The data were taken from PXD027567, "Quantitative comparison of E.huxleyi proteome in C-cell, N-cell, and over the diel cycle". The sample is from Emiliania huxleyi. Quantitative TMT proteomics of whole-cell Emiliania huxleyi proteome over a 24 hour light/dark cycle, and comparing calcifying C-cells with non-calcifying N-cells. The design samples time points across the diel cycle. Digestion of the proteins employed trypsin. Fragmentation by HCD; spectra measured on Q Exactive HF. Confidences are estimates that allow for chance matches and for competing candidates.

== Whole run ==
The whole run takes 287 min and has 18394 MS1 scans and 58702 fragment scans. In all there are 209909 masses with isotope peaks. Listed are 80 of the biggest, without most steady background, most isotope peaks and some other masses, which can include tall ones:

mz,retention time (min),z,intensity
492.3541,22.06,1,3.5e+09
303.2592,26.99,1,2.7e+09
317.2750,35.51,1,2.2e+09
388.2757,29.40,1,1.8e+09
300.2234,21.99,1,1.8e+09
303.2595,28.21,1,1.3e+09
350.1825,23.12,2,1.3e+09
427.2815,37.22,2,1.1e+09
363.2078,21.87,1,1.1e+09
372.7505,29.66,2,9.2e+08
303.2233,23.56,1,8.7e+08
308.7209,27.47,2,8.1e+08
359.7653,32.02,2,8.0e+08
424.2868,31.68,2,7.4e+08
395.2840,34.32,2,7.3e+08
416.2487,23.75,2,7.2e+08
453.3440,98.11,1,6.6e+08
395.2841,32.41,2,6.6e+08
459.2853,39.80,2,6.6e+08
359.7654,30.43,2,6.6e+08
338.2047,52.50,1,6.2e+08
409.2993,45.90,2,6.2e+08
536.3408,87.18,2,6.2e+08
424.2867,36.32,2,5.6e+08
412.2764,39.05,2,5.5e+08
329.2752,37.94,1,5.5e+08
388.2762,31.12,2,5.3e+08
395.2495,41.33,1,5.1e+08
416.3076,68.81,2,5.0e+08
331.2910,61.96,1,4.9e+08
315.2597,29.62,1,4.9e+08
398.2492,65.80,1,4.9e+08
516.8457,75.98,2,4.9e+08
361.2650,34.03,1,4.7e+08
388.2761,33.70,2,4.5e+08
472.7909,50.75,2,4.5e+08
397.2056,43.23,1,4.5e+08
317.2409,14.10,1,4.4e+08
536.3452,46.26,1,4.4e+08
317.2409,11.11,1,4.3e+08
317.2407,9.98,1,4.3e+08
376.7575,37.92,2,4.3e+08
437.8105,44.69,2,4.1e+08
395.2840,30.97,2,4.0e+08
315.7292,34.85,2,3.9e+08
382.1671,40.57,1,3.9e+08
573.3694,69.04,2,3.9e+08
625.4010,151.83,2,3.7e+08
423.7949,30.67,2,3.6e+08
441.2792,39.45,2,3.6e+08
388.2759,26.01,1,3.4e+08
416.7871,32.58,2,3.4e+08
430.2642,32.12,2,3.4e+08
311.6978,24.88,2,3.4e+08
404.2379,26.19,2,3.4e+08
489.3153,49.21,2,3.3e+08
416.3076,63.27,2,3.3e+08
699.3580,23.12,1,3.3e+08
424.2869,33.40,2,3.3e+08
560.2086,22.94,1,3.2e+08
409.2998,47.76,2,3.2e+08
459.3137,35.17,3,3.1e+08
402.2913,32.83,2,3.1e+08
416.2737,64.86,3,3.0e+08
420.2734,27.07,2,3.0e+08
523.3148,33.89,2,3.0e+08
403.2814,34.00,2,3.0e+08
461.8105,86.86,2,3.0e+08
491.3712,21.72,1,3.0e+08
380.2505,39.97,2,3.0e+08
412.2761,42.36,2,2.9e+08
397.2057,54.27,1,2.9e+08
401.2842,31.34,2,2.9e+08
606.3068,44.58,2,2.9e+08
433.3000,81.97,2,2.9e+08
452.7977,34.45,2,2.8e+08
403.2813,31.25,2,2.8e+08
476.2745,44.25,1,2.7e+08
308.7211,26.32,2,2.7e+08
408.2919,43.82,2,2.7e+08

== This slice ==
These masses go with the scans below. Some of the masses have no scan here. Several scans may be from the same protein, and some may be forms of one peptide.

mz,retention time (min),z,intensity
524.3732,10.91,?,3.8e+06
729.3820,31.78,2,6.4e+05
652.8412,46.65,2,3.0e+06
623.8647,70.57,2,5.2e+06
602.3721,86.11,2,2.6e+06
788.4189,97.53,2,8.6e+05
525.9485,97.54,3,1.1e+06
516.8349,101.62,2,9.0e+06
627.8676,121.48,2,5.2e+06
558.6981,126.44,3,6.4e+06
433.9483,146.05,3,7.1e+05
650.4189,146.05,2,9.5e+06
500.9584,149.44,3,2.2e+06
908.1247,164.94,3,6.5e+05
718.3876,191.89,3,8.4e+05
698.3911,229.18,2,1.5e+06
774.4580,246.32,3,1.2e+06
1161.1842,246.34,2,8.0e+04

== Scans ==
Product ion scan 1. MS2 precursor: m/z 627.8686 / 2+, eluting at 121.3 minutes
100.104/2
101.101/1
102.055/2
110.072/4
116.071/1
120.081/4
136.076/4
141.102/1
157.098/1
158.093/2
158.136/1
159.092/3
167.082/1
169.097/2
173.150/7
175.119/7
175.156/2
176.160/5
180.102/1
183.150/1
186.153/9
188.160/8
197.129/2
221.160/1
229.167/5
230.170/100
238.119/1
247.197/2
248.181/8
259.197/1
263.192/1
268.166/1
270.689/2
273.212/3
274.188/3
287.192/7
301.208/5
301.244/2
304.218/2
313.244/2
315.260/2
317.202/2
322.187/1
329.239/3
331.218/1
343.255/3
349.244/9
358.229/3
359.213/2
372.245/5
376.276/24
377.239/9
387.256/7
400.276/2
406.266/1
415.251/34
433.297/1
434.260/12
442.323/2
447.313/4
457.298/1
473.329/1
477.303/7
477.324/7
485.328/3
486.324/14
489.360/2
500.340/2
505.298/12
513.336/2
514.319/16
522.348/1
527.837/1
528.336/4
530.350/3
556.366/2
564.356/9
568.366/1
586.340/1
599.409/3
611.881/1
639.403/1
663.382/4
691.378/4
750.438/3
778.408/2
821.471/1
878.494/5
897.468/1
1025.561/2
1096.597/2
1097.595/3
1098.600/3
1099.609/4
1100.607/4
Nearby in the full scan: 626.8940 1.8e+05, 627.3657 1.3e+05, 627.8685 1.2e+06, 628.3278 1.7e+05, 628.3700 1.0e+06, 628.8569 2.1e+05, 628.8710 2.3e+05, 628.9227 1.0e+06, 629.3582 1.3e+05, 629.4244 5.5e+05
Identified fragments: 120.081 is imm. F, 159.092 is imm. W, 230.170 is cleaved tag, 349.244 is a1, 376.276 is y1, 377.239 is b1, 406.266 is a2, 434.260 is b2, 477.303 is a3, 477.324 is y2, 505.298 is b3, 564.356 is y3, 663.382 is a4, 691.378 is b4, 750.438 is y4, 778.408 is b5, 821.471 is y5, 878.494 is y6
Putative IDs:
#1 (+229.16)-FGAWSTK(+229.16) (confidence 0.99)
From: Obg-like ATPase homolog (EHUX00137_LOCUS44327, A0A7S3TU87)

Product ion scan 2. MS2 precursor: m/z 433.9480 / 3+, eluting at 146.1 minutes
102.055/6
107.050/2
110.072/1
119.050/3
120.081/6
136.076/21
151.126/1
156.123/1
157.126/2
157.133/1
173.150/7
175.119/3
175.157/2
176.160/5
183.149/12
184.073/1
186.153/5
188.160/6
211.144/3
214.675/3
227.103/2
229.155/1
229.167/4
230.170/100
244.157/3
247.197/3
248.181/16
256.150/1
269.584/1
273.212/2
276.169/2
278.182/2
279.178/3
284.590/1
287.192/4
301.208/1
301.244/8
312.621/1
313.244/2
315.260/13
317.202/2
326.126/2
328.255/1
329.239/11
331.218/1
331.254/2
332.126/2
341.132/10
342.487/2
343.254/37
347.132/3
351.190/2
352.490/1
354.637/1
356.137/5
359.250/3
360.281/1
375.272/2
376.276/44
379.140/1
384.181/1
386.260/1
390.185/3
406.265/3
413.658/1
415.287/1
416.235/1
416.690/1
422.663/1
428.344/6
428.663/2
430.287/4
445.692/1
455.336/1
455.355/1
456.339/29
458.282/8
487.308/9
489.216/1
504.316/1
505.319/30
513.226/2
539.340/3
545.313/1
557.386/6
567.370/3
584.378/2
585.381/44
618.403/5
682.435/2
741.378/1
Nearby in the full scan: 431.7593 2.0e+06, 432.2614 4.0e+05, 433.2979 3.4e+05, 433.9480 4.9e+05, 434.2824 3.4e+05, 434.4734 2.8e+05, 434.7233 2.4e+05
Identified fragments: 102.055 is imm. E, 183.149 is PL-28 internal, 211.144 is PL internal, 227.103 is EP internal, 230.170 is cleaved tag, 244.157 is y2-18^2, 315.260 is a1, 343.254 is b1, 359.250 is y1-17, 376.276 is y1, 428.344 is a2, 456.339 is b2, 487.308 is y2-18, 505.319 is y2, 557.386 is a3, 567.370 is b3-18, 585.381 is b3, 618.403 is y3, 682.435 is b4
Putative IDs:
#1 (+229.16)-LIEPLEK(+229.16) (confidence 0.98)
From: Obg-like ATPase homolog (EHUX00137_LOCUS44327, A0A7S3TU87)

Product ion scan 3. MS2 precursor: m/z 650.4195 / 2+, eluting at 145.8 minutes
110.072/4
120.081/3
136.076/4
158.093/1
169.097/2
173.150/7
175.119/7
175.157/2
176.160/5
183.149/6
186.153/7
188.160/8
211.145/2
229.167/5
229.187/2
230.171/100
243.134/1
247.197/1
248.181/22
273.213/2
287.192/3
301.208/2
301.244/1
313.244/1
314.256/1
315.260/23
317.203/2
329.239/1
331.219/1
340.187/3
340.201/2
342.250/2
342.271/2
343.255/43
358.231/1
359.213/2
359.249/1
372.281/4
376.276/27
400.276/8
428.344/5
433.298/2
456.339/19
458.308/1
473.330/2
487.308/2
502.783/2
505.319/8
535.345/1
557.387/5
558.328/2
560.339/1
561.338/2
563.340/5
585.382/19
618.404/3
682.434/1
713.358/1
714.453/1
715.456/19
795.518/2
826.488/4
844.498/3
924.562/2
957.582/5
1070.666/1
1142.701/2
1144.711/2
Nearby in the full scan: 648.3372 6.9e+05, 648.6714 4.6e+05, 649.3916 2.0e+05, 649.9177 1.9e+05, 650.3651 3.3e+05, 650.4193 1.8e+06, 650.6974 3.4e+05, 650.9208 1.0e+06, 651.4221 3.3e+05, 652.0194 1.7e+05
The same neutral mass as scan 2, at another charge and at about the same time. Recurring here: scan 2's b1, b2, b3, b4, y1, y2 and y3.
Identified fragments: 183.149 is PL-28 internal, 211.145 is PL internal, 230.171 is cleaved tag, 243.134 is IE internal, 315.260 is a1, 340.187 is IEP internal, 343.255 is b1, 358.231 is y4^2, 359.249 is y1-17, 376.276 is y1, 428.344 is a2, 456.339 is b2, 487.308 is y2-18, 505.319 is y2, 557.387 is a3, 585.382 is b3, 618.404 is y3, 682.434 is b4, 715.456 is y4, 795.518 is b5, 826.488 is y5-18, 844.498 is y5, 924.562 is b6, 957.582 is y6
Putative IDs:
#1 (+229.16)-LIEPLEK(+229.16) (confidence 0.98)
From: Obg-like ATPase homolog (EHUX00137_LOCUS44327, A0A7S3TU87)

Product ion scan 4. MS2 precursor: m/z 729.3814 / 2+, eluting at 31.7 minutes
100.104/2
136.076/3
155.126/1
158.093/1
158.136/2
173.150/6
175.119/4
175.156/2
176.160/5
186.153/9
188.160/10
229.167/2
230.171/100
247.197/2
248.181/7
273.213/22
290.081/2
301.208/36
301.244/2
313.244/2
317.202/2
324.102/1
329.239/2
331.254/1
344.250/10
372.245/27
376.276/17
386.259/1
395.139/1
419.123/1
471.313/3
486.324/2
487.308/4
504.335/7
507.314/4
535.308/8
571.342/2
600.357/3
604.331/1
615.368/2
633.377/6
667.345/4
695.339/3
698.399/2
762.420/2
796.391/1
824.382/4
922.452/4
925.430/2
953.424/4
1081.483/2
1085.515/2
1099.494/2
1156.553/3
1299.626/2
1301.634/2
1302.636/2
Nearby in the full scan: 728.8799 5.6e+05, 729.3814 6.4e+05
Identified fragments: 136.076 is imm. Y, 230.171 is cleaved tag, 273.213 is a1, 290.081 is C(+57.02)E internal, 301.208 is b1, 324.102 is YC(+57.02) internal, 344.250 is a2, 372.245 is b2, 376.276 is y1, 395.139 is AYC(+57.02) internal, 419.123 is C(+57.02)EE internal, 486.324 is y2-18, 487.308 is y2-17, 504.335 is y2, 507.314 is a3, 535.308 is b3, 615.368 is y3-18, 633.377 is y3, 667.345 is a4, 695.339 is b4, 762.420 is y4, 796.391 is a5, 824.382 is b5, 922.452 is y5, 925.430 is a6, 953.424 is b6, 1081.483 is b7, 1085.515 is y6, 1156.553 is y7
Putative IDs:
#1 (+229.16)-AAYC(+57.02)EEQK(+229.16) as its M+1 isotope (confidence 0.99)
From: Obg-like ATPase homolog (EHUX00137_LOCUS44327, A0A7S3TU87)

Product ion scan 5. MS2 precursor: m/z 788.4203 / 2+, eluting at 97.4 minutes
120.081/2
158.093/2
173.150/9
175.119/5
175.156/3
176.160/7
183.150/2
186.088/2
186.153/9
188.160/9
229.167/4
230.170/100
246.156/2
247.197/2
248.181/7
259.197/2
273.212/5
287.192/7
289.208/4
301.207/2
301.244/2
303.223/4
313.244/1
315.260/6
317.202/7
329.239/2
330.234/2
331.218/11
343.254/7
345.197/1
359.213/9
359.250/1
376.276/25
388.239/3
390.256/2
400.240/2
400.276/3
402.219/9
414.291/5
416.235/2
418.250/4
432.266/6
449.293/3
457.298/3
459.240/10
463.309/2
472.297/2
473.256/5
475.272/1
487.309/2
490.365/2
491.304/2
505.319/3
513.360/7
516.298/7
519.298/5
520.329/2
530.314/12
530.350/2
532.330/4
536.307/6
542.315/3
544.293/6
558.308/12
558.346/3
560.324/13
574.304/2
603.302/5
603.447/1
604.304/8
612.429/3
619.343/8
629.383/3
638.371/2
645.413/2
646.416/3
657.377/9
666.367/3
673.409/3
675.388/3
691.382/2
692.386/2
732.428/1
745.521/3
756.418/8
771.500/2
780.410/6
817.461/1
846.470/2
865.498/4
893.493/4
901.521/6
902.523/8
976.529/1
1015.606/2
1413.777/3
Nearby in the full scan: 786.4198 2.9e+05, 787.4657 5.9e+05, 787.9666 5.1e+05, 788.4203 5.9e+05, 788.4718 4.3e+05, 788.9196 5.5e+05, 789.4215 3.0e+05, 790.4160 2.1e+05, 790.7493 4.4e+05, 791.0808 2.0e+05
Identified fragments: 120.081 is imm. F, 230.170 is cleaved tag, 289.208 is a1, 317.202 is b1, 359.250 is y1-17, 376.276 is y1, 390.256 is a2, 400.240 is b2-18, 418.250 is b2, 491.304 is a3, 519.298 is b3, 536.307 is y2, 619.343 is y3-64, 638.371 is a4, 666.367 is b4, 732.428 is y4-64, 756.418 is parent-64^2, 780.410 is b5, 846.470 is y5-64, 865.498 is a6, 893.493 is b6, 976.529 is b7-64
Putative IDs:
#1 (+229.16)-STTFNIM(+15.99)C(+57.02)K(+229.16) (confidence 0.90)
From: Obg-like ATPase homolog (EHUX00137_LOCUS44327, A0A7S3TU87)
Probable second peptide in the scan: (+229.16)-TTQIPIGEEK(+229.16) (2+, m/z 787.46): 432.266 is b2, 505.319 is y2, 560.324 is b3, 673.409 is b4, 691.382 is y4, 901.521 is y6

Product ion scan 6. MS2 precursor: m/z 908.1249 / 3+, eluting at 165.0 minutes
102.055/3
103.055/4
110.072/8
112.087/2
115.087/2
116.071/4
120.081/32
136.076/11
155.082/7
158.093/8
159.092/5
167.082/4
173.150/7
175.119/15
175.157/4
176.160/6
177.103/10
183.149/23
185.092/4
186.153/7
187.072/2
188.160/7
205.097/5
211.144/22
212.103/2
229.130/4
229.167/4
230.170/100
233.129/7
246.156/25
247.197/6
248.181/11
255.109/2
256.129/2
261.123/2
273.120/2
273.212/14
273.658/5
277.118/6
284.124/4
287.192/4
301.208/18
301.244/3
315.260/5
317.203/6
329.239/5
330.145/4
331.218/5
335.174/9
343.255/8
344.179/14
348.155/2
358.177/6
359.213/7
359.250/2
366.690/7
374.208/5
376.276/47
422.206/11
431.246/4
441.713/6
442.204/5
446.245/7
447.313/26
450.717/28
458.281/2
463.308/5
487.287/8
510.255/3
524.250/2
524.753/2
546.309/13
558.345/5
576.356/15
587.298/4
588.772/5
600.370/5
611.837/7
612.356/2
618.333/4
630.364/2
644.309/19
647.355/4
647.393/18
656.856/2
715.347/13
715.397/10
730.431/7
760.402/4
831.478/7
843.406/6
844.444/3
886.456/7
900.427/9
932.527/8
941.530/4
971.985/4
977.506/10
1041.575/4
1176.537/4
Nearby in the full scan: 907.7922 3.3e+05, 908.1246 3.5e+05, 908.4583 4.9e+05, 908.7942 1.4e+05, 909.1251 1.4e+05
Identified fragments: 102.055 is imm. E, 112.087 is imm. R-17, 136.076 is imm. Y, 158.093 is y1-17, 159.092 is imm. W, 175.119 is y1, 229.130 is y2-17, 230.170 is cleaved tag, 246.156 is y2, 273.212 is a1, 301.208 is b1, 358.177 is y3-17, 487.287 is b2, 600.370 is b3, 630.364 is y6, 715.397 is b4, 844.444 is b5, 886.456 is parent-64^3, 977.506 is y9
Putative IDs:
#1 (+229.16)-AWIDENRPGESM(+15.99)IPYSAALEAR as its M+1 isotope (confidence 0.80)
#2 (+229.16)-AWIDENRP(+15.99)GESMIPYSAALEAR as its M+1 isotope (confidence 0.05)
From: Obg-like ATPase homolog (EHUX00137_LOCUS44327, A0A7S3TU87)

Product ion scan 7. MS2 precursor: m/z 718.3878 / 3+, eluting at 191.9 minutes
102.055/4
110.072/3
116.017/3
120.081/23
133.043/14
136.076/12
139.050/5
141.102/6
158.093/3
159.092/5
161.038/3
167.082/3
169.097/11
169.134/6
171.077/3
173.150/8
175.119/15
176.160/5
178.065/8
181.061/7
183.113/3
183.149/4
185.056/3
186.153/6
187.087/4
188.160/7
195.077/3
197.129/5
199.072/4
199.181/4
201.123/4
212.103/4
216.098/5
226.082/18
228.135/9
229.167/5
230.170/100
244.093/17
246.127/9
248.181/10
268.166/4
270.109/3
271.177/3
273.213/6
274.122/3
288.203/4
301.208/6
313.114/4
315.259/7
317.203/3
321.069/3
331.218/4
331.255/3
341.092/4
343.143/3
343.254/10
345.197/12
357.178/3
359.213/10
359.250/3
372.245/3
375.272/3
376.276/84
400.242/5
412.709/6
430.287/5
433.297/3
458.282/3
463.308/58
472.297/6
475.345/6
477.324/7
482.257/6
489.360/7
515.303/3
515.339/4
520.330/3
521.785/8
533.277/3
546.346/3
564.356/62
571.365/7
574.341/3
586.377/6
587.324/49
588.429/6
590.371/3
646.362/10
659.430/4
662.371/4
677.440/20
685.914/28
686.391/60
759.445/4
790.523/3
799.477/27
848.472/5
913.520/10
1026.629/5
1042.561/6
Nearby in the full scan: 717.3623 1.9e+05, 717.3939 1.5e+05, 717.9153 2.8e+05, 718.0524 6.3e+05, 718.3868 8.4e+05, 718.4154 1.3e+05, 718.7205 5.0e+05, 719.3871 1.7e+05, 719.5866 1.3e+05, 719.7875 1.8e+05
Identified fragments: 102.055 is imm. E, 133.043 is imm. C(cam), 216.098 is NE-28 internal, 226.082 is NE-18 internal, 228.135 is LN internal, 230.170 is cleaved tag, 244.093 is NE internal, 246.127 is C(+57.02)L-28 internal, 274.122 is C(+57.02)L internal, 321.069 is C(+57.02)C(+57.02) internal, 331.218 is a1, 357.178 is LNE internal, 359.213 is b1, 359.250 is y1-17, 376.276 is y1, 463.308 is y2, 472.297 is b2, 546.346 is y3-18, 564.356 is y3, 587.324 is b3, 659.430 is y4-18, 677.440 is y4, 686.391 is b4, 790.523 is y5, 799.477 is b5, 913.520 is b6, 1042.561 is b7
Putative IDs:
#1 (+229.16)-EIDVLNEC(+57.02)C(+57.02)LLTSK(+229.16) as its M+1 isotope (confidence 0.99)
From: Obg-like ATPase homolog (EHUX00137_LOCUS44327, A0A7S3TU87)

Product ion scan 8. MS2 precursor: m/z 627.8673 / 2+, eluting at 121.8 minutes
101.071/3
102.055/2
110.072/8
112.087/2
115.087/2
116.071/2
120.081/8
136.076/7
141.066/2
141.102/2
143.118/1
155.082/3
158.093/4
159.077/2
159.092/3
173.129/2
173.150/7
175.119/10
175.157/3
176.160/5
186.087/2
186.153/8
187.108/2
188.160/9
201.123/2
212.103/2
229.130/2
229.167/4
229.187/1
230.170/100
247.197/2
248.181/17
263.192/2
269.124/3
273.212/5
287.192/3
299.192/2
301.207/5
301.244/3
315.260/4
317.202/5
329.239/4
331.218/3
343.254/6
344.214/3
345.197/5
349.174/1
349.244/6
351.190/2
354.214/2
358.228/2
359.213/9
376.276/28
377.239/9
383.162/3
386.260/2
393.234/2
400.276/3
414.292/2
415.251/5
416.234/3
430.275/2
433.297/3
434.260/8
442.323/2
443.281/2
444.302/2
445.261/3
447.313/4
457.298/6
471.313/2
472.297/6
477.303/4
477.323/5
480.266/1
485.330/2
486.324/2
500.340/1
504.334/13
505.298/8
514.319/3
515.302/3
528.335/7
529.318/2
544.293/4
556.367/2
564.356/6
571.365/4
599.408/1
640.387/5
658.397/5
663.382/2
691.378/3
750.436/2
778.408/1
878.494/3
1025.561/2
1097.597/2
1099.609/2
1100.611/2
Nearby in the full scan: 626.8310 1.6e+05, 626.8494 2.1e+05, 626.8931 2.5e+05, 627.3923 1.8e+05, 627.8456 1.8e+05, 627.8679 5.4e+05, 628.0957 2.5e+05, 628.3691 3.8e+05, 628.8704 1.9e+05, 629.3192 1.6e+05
The same precursor as scan 1. The peaks in common include that scan's b3, b4, b5, y1, y2, y3, y4 and y6.
Identified fragments: 120.081 is imm. F, 159.092 is imm. W, 230.170 is cleaved tag, 349.244 is a1, 376.276 is y1, 377.239 is b1, 434.260 is b2, 477.303 is a3, 477.323 is y2, 505.298 is b3, 564.356 is y3, 663.382 is a4, 691.378 is b4, 750.436 is y4, 778.408 is b5, 878.494 is y6
Putative IDs:
#1 (+229.16)-FGAWSTK(+229.16) (confidence 0.98)
From: Obg-like ATPase homolog (EHUX00137_LOCUS44327, A0A7S3TU87)

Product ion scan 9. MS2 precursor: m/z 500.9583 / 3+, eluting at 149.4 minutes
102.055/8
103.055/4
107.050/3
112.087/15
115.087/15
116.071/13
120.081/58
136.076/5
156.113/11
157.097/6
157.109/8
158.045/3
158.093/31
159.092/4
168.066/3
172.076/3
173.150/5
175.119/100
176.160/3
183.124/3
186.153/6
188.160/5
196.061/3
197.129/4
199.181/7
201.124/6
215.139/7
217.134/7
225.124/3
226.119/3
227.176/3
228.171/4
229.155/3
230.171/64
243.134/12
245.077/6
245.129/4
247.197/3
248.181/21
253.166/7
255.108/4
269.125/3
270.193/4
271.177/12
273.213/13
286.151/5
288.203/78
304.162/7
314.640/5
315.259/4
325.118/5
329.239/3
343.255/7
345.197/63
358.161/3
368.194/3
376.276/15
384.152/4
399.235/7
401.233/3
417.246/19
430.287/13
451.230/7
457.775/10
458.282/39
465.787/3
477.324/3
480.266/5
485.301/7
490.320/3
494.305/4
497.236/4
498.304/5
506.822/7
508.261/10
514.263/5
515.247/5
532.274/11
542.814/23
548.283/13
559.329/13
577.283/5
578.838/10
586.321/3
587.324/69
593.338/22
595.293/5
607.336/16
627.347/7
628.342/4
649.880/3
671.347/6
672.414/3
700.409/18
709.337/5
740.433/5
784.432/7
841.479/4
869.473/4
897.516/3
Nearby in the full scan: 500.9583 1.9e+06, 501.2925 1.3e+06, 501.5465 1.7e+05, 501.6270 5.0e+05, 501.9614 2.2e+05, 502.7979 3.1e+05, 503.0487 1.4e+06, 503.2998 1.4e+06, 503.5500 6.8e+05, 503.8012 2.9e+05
Identified fragments: 102.055 is imm. E, 112.087 is imm. R-17, 157.109 is y1-18, 158.093 is y1-17, 175.119 is y1, 199.181 is II-28 internal, 215.139 is LE-28 internal, 225.124 is LE-18 internal, 227.176 is II internal, 230.171 is cleaved tag, 243.134 is LE internal, 245.077 is DE internal, 270.193 is y2-18, 271.177 is y2-17, 288.203 is y2, 345.197 is b1, 358.161 is DEL internal, 399.235 is y3-18, 401.233 is y6^2, 417.246 is y3, 430.287 is a2, 457.775 is y7^2, 458.282 is b2, 485.301 is b6^2, 498.304 is IIRD internal, 514.263 is y4-18, 515.247 is y4-17, 532.274 is y4, 542.814 is b7^2, 559.329 is a3, 578.838 is y9^2, 587.324 is b3, 607.336 is b8^2, 671.347 is y5-17, 672.414 is a4, 700.409 is b4, 784.432 is y6-17, 897.516 is y7-17
Putative IDs:
#1 (+229.16)-DLEIIRDELR (confidence 0.99)
From: Obg-like ATPase homolog (EHUX00137_LOCUS44327, A0A7S3TU87)

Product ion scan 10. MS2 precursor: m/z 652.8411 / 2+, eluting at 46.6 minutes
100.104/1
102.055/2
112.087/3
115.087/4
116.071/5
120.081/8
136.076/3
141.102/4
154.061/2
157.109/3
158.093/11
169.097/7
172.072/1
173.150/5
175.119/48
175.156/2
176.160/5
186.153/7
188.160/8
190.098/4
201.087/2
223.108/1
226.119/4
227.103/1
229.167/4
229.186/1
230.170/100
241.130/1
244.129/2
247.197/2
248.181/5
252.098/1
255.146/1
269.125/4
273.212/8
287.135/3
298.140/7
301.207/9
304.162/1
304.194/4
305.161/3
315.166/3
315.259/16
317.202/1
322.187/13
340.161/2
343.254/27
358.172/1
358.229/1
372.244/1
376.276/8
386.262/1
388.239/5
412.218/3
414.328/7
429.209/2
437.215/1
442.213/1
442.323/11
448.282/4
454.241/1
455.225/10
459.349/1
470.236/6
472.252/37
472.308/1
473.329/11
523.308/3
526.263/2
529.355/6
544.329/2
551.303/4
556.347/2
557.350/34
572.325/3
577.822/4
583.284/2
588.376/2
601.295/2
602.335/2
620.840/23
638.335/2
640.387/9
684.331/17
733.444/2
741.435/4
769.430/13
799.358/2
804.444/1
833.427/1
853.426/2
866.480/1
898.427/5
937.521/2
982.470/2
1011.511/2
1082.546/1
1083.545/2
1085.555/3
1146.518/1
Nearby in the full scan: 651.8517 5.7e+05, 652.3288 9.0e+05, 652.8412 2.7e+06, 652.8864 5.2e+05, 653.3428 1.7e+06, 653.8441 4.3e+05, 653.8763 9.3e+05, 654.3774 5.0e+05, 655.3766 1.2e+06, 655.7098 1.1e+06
Identified fragments: 102.055 is imm. E, 112.087 is imm. R-17, 157.109 is y1-18, 158.093 is y1-17, 175.119 is y1, 230.170 is cleaved tag, 287.135 is y2-17, 298.140 is EPA internal, 304.162 is y2, 315.259 is a1, 343.254 is b1, 358.172 is y3-17, 414.328 is a2, 442.323 is b2, 454.241 is y4-18, 455.225 is y4-17, 472.252 is y4, 529.355 is a3, 557.350 is b3, 583.284 is y5-18, 601.295 is y5, 620.840 is parent-64^2, 640.387 is b4-64, 684.331 is y6-64, 769.430 is b5-64, 799.358 is y7-64, 833.427 is b5, 866.480 is b6-64, 898.427 is y8-64, 937.521 is b7-64
Putative IDs:
#1 (+229.16)-LVDM(+15.99)EPAER (confidence 0.99)
From: Obg-like ATPase homolog (EHUX00137_LOCUS44327, A0A7S3TU87)

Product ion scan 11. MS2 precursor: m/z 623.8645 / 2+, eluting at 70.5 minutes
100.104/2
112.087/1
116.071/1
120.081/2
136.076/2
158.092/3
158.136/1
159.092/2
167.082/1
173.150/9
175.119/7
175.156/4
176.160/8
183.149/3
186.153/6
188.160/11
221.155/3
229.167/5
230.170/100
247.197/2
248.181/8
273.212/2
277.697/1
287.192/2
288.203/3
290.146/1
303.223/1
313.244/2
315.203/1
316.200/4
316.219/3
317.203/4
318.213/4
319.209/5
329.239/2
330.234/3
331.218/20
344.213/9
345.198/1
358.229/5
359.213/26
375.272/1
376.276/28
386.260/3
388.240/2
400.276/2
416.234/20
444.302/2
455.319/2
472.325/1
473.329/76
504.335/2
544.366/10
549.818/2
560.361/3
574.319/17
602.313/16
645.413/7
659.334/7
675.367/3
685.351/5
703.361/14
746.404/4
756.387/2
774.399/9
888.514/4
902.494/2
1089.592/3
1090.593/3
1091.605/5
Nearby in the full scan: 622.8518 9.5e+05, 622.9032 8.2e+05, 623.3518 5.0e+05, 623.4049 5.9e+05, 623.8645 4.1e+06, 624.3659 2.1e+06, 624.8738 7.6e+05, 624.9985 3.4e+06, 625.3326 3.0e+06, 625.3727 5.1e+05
Identified fragments: 159.092 is imm. W, 230.170 is cleaved tag, 331.218 is a1, 359.213 is b1, 376.276 is y1, 388.240 is a2, 416.234 is b2, 455.319 is y2-18, 473.329 is y2, 544.366 is y3, 574.319 is a3, 602.313 is b3, 645.413 is y4, 675.367 is a4, 685.351 is b4-18, 703.361 is b4, 746.404 is a5, 756.387 is b5-18, 774.399 is b5, 888.514 is y6
Putative IDs:
#1 (+229.16)-EGWTAPK(+229.16) (confidence 0.99)
From: Obg-like ATPase homolog (EHUX00137_LOCUS44327, A0A7S3TU87)

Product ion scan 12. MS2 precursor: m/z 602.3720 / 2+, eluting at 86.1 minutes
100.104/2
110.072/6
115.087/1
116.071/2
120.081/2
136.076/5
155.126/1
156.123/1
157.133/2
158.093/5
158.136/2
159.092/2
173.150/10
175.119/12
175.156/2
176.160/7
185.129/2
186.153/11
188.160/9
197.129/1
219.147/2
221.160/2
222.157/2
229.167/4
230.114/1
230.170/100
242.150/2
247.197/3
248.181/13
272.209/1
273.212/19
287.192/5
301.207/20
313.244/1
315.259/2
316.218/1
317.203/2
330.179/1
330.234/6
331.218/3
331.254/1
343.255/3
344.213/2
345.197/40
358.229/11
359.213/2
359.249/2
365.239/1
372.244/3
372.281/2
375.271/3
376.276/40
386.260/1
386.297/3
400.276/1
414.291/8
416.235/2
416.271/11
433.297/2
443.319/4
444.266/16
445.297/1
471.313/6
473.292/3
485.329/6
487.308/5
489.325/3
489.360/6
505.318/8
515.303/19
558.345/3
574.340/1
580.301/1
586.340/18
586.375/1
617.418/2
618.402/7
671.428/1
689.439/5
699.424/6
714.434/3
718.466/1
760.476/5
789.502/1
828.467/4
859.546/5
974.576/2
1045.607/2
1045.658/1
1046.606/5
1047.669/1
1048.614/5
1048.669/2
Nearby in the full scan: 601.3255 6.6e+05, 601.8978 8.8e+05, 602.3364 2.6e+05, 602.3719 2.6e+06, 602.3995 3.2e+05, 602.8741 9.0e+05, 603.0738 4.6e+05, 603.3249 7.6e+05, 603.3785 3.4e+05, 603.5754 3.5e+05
Identified fragments: 230.170 is cleaved tag, 242.150 is VAA internal, 317.203 is a1, 345.197 is b1, 359.249 is y1-17, 376.276 is y1, 416.271 is a2, 444.266 is b2, 487.308 is a3, 505.318 is y2, 515.303 is b3, 558.345 is a4, 586.340 is b4, 618.402 is y3, 671.428 is y4-18, 689.439 is y4, 699.424 is b5, 760.476 is y5, 828.467 is b6, 859.546 is y6
Putative IDs:
#1 (+229.16)-DVAALEK(+229.16) (confidence 0.90)
From: Obg-like ATPase homolog (EHUX00137_LOCUS44327, A0A7S3TU87)

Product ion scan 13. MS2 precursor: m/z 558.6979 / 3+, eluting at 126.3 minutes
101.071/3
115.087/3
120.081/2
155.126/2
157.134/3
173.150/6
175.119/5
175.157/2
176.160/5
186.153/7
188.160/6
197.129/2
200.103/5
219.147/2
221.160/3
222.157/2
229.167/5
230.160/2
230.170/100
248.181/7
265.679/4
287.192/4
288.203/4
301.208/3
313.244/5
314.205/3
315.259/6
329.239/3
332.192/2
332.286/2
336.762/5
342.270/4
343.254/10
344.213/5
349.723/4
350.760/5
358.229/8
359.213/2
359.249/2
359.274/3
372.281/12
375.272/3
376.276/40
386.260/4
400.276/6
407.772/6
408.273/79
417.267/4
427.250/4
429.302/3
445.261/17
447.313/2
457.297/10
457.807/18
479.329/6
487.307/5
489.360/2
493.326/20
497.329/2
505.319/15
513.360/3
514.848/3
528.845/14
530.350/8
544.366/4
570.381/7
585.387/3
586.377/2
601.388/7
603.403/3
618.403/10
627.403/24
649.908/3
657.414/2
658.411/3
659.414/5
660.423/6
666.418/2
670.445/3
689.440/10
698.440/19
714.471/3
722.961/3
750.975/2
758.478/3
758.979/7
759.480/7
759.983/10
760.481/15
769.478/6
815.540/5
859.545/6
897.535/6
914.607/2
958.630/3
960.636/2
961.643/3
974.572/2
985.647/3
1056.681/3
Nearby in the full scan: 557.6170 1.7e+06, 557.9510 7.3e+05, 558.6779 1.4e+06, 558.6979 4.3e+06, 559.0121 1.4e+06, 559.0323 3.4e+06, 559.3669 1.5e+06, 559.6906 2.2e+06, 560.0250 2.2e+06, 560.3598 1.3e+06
Relative to scan 12, this peptide measures about 470.34 Da heavier. The peaks in common include that scan's y1, y2, y3, y4, y5 and y6. Moved by the same mass: scan 12's b1 to 815.540 (b3 here), b2 to 914.607 (b4 here), b3 to 985.647 (b5 here), b4 to 1056.681 (b6 here).
Identified fragments: 230.170 is cleaved tag, 315.259 is a1, 343.254 is b1, 350.760 is b2^2, 359.249 is y1-17, 376.276 is y1, 408.273 is b3^2, 457.807 is b4^2, 487.307 is y2-18, 493.326 is b5^2, 505.319 is y2, 528.845 is b6^2, 585.387 is b7^2, 618.403 is y3, 649.908 is b8^2, 657.414 is y8-18^2, 666.418 is y8^2, 689.440 is y4, 760.481 is y5, 815.540 is b3, 859.545 is y6, 914.607 is b4, 974.572 is y7, 985.647 is b5, 1056.681 is b6
Putative IDs:
#1 (+229.16)-LK(+229.16)DVAALEK(+229.16) (confidence 0.99)
From: Obg-like ATPase homolog (EHUX00137_LOCUS44327, A0A7S3TU87)

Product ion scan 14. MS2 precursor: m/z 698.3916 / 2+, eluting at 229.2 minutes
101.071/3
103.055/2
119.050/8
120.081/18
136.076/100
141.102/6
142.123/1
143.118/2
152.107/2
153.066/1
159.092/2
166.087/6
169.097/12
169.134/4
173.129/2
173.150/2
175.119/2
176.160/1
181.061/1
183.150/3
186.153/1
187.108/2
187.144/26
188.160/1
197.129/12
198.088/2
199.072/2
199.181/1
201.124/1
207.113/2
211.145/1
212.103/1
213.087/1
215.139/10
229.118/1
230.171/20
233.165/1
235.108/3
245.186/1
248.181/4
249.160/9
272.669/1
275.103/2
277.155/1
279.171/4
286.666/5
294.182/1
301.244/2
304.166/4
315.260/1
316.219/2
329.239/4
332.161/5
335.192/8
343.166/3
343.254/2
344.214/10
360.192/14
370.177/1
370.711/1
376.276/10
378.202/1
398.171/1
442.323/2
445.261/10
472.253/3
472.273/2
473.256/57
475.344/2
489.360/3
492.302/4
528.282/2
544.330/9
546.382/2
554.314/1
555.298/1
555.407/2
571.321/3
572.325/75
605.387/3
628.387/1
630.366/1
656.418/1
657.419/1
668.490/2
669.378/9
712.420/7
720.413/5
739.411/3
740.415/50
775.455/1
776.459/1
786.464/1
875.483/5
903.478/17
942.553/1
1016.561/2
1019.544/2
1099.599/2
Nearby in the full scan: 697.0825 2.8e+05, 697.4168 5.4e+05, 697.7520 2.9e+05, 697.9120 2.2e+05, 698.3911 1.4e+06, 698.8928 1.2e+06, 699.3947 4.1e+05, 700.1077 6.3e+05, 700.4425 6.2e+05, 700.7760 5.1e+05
Identified fragments: 120.081 is imm. F, 136.076 is imm. Y, 141.102 is PA-28 internal, 166.087 is y1, 169.097 is PA internal, 169.134 is VP-28 internal, 187.144 is LT-28 internal, 197.129 is VP internal, 201.124 is EV-28 internal, 207.113 is AY-28 internal, 215.139 is LT internal, 229.118 is EV internal, 230.171 is cleaved tag, 235.108 is AY internal, 249.160 is YL-28 internal, 277.155 is YL internal, 279.171 is y2, 316.219 is a1, 332.161 is PAY internal, 344.214 is b1, 360.192 is YLT-18 internal, 378.202 is YLT internal, 445.261 is a2, 473.256 is b2, 544.330 is a3, 554.314 is b3-18, 555.298 is b3-17, 572.325 is b3, 669.378 is b4, 712.420 is a5, 740.415 is b5, 875.483 is a6, 903.478 is b6, 1016.561 is b7, 1099.599 is b8-18
Putative IDs:
#1 (+229.16)-NEVPAYLTIF (confidence 0.99)
From: Obg-like ATPase homolog (EHUX00137_LOCUS44327, A0A7S3TU87)

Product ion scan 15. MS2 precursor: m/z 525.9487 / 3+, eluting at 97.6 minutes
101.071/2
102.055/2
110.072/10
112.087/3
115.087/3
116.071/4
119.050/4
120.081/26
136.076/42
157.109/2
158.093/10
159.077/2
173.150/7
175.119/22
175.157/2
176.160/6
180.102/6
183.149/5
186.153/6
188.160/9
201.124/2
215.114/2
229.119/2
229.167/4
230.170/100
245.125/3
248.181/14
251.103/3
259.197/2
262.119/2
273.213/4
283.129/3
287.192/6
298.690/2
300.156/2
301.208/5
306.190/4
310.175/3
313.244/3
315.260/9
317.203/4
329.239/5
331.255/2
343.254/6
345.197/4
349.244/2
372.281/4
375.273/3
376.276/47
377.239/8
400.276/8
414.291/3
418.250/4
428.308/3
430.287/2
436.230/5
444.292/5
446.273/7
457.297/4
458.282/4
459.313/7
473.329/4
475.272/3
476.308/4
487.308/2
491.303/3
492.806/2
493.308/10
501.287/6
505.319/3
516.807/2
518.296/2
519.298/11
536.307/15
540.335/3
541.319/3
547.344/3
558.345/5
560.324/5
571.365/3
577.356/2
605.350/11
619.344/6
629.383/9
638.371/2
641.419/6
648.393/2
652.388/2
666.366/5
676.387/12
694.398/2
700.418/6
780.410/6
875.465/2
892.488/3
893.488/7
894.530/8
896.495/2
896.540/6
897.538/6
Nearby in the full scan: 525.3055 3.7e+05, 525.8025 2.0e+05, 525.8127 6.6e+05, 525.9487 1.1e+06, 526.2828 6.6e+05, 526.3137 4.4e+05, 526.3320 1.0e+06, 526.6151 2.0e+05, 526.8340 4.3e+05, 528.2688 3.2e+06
The same neutral mass as scan 5, in a different charge state and at about the same time. Recurring here: that scan's b1, b2, b3, b4, b5, b6, y1 and y2.
Identified fragments: 120.081 is imm. F, 230.170 is cleaved tag, 317.203 is b1, 376.276 is y1, 418.250 is b2, 491.303 is a3, 501.287 is b3-18, 518.296 is y2-18, 519.298 is b3, 536.307 is y2, 619.344 is y3-64, 638.371 is a4, 666.366 is b4, 780.410 is b5, 893.488 is b6
Putative IDs:
#1 (+229.16)-STTFNIM(+15.99)C(+57.02)K(+229.16) (confidence 0.99)
From: Obg-like ATPase homolog (EHUX00137_LOCUS44327, A0A7S3TU87)

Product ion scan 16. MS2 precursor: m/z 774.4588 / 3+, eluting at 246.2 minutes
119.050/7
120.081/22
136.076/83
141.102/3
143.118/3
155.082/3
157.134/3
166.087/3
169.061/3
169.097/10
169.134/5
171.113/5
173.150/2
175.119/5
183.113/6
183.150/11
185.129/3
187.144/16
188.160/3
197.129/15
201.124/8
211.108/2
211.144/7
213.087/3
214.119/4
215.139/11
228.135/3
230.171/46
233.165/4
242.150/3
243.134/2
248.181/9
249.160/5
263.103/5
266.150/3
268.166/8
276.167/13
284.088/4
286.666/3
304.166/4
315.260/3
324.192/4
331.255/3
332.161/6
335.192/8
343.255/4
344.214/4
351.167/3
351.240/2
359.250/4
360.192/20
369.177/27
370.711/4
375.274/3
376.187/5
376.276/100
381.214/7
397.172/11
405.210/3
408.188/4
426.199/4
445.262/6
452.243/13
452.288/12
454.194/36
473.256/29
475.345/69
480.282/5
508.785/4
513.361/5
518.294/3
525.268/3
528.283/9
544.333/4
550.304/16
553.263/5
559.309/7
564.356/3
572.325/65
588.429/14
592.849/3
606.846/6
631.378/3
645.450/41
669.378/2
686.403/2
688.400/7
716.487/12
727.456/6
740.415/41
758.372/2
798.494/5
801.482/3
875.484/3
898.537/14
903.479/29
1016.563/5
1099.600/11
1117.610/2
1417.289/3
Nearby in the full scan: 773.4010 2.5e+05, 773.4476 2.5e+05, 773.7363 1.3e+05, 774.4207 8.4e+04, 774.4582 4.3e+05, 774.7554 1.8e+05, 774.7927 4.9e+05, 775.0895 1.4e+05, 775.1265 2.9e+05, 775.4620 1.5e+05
Relative to scan 14, this peptide measures about 925.59 Da heavier. The peaks in common include that scan's b1, b2, b3, b4, b5, b6 and b7.
Identified fragments: 120.081 is imm. F, 136.076 is imm. Y, 141.102 is PA-28 internal, 143.118 is GL-28 internal, 157.134 is IA-28 internal, 169.097 is PA internal, 169.134 is VP-28 internal, 171.113 is GL internal, 185.129 is IA internal, 187.144 is LT-28 internal, 197.129 is VP internal, 215.139 is LT internal, 230.171 is cleaved tag, 242.150 is IAG internal, 263.103 is FD internal, 268.166 is VPA internal, 332.161 is PAY internal, 344.214 is b1, 359.250 is y1-17, 376.187 is IFD internal, 376.276 is y1, 445.262 is a2, 473.256 is b2, 475.345 is y2, 544.333 is a3, 572.325 is b3, 588.429 is y3, 645.450 is y4, 669.378 is b4, 716.487 is y5, 740.415 is b5, 875.484 is a6, 903.479 is b6, 1016.563 is b7, 1099.600 is b8-18, 1117.610 is b8
Putative IDs:
#1 (+229.16)-NEVPAYLTIFDIAGLVK(+229.16) (confidence 0.99)
From: Obg-like ATPase homolog (EHUX00137_LOCUS44327, A0A7S3TU87)

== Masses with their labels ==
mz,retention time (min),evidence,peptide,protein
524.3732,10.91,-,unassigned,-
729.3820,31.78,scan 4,(+229.16)-AAYC(+57.02)EEQK(+229.16) as its M+1 isotope,Obg-like ATPase homolog (A0A7S3TU87)
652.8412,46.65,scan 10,(+229.16)-LVDM(+15.99)EPAER,Obg-like ATPase homolog (A0A7S3TU87)
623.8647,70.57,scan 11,(+229.16)-EGWTAPK(+229.16),Obg-like ATPase homolog (A0A7S3TU87)
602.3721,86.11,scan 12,(+229.16)-DVAALEK(+229.16),Obg-like ATPase homolog (A0A7S3TU87)
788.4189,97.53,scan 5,(+229.16)-STTFNIM(+15.99)C(+57.02)K(+229.16),Obg-like ATPase homolog (A0A7S3TU87)
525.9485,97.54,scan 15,(+229.16)-STTFNIM(+15.99)C(+57.02)K(+229.16),Obg-like ATPase homolog (A0A7S3TU87)
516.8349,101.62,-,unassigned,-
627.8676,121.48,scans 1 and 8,(+229.16)-FGAWSTK(+229.16),Obg-like ATPase homolog (A0A7S3TU87)
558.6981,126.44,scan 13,(+229.16)-LK(+229.16)DVAALEK(+229.16),Obg-like ATPase homolog (A0A7S3TU87)
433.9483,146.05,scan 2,(+229.16)-LIEPLEK(+229.16),Obg-like ATPase homolog (A0A7S3TU87)
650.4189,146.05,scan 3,(+229.16)-LIEPLEK(+229.16),Obg-like ATPase homolog (A0A7S3TU87)
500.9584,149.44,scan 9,(+229.16)-DLEIIRDELR,Obg-like ATPase homolog (A0A7S3TU87)
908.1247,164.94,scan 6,(+229.16)-AWIDENRPGESM(+15.99)IPYSAALEAR as its M+1 isotope (site uncertain),Obg-like ATPase homolog (A0A7S3TU87)
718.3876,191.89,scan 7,(+229.16)-EIDVLNEC(+57.02)C(+57.02)LLTSK(+229.16) as its M+1 isotope,Obg-like ATPase homolog (A0A7S3TU87)
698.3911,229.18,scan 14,(+229.16)-NEVPAYLTIF,Obg-like ATPase homolog (A0A7S3TU87)
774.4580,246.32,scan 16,(+229.16)-NEVPAYLTIFDIAGLVK(+229.16),Obg-like ATPase homolog (A0A7S3TU87)
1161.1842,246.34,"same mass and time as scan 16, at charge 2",(+229.16)-NEVPAYLTIFDIAGLVK(+229.16),Obg-like ATPase homolog (A0A7S3TU87)

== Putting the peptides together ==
- Scans 1, 2, 3, 4, 5, 6, 7, 8, 9, 10, 11, 12, 13, 14, 15 and 16: 13 peptides of Obg-like ATPase homolog (EHUX00137_LOCUS44327, A0A7S3TU87). These scans cover residues 35-43, 81-97, 147-172, 204-224, 250-288 and 324-330 of its 407 residues.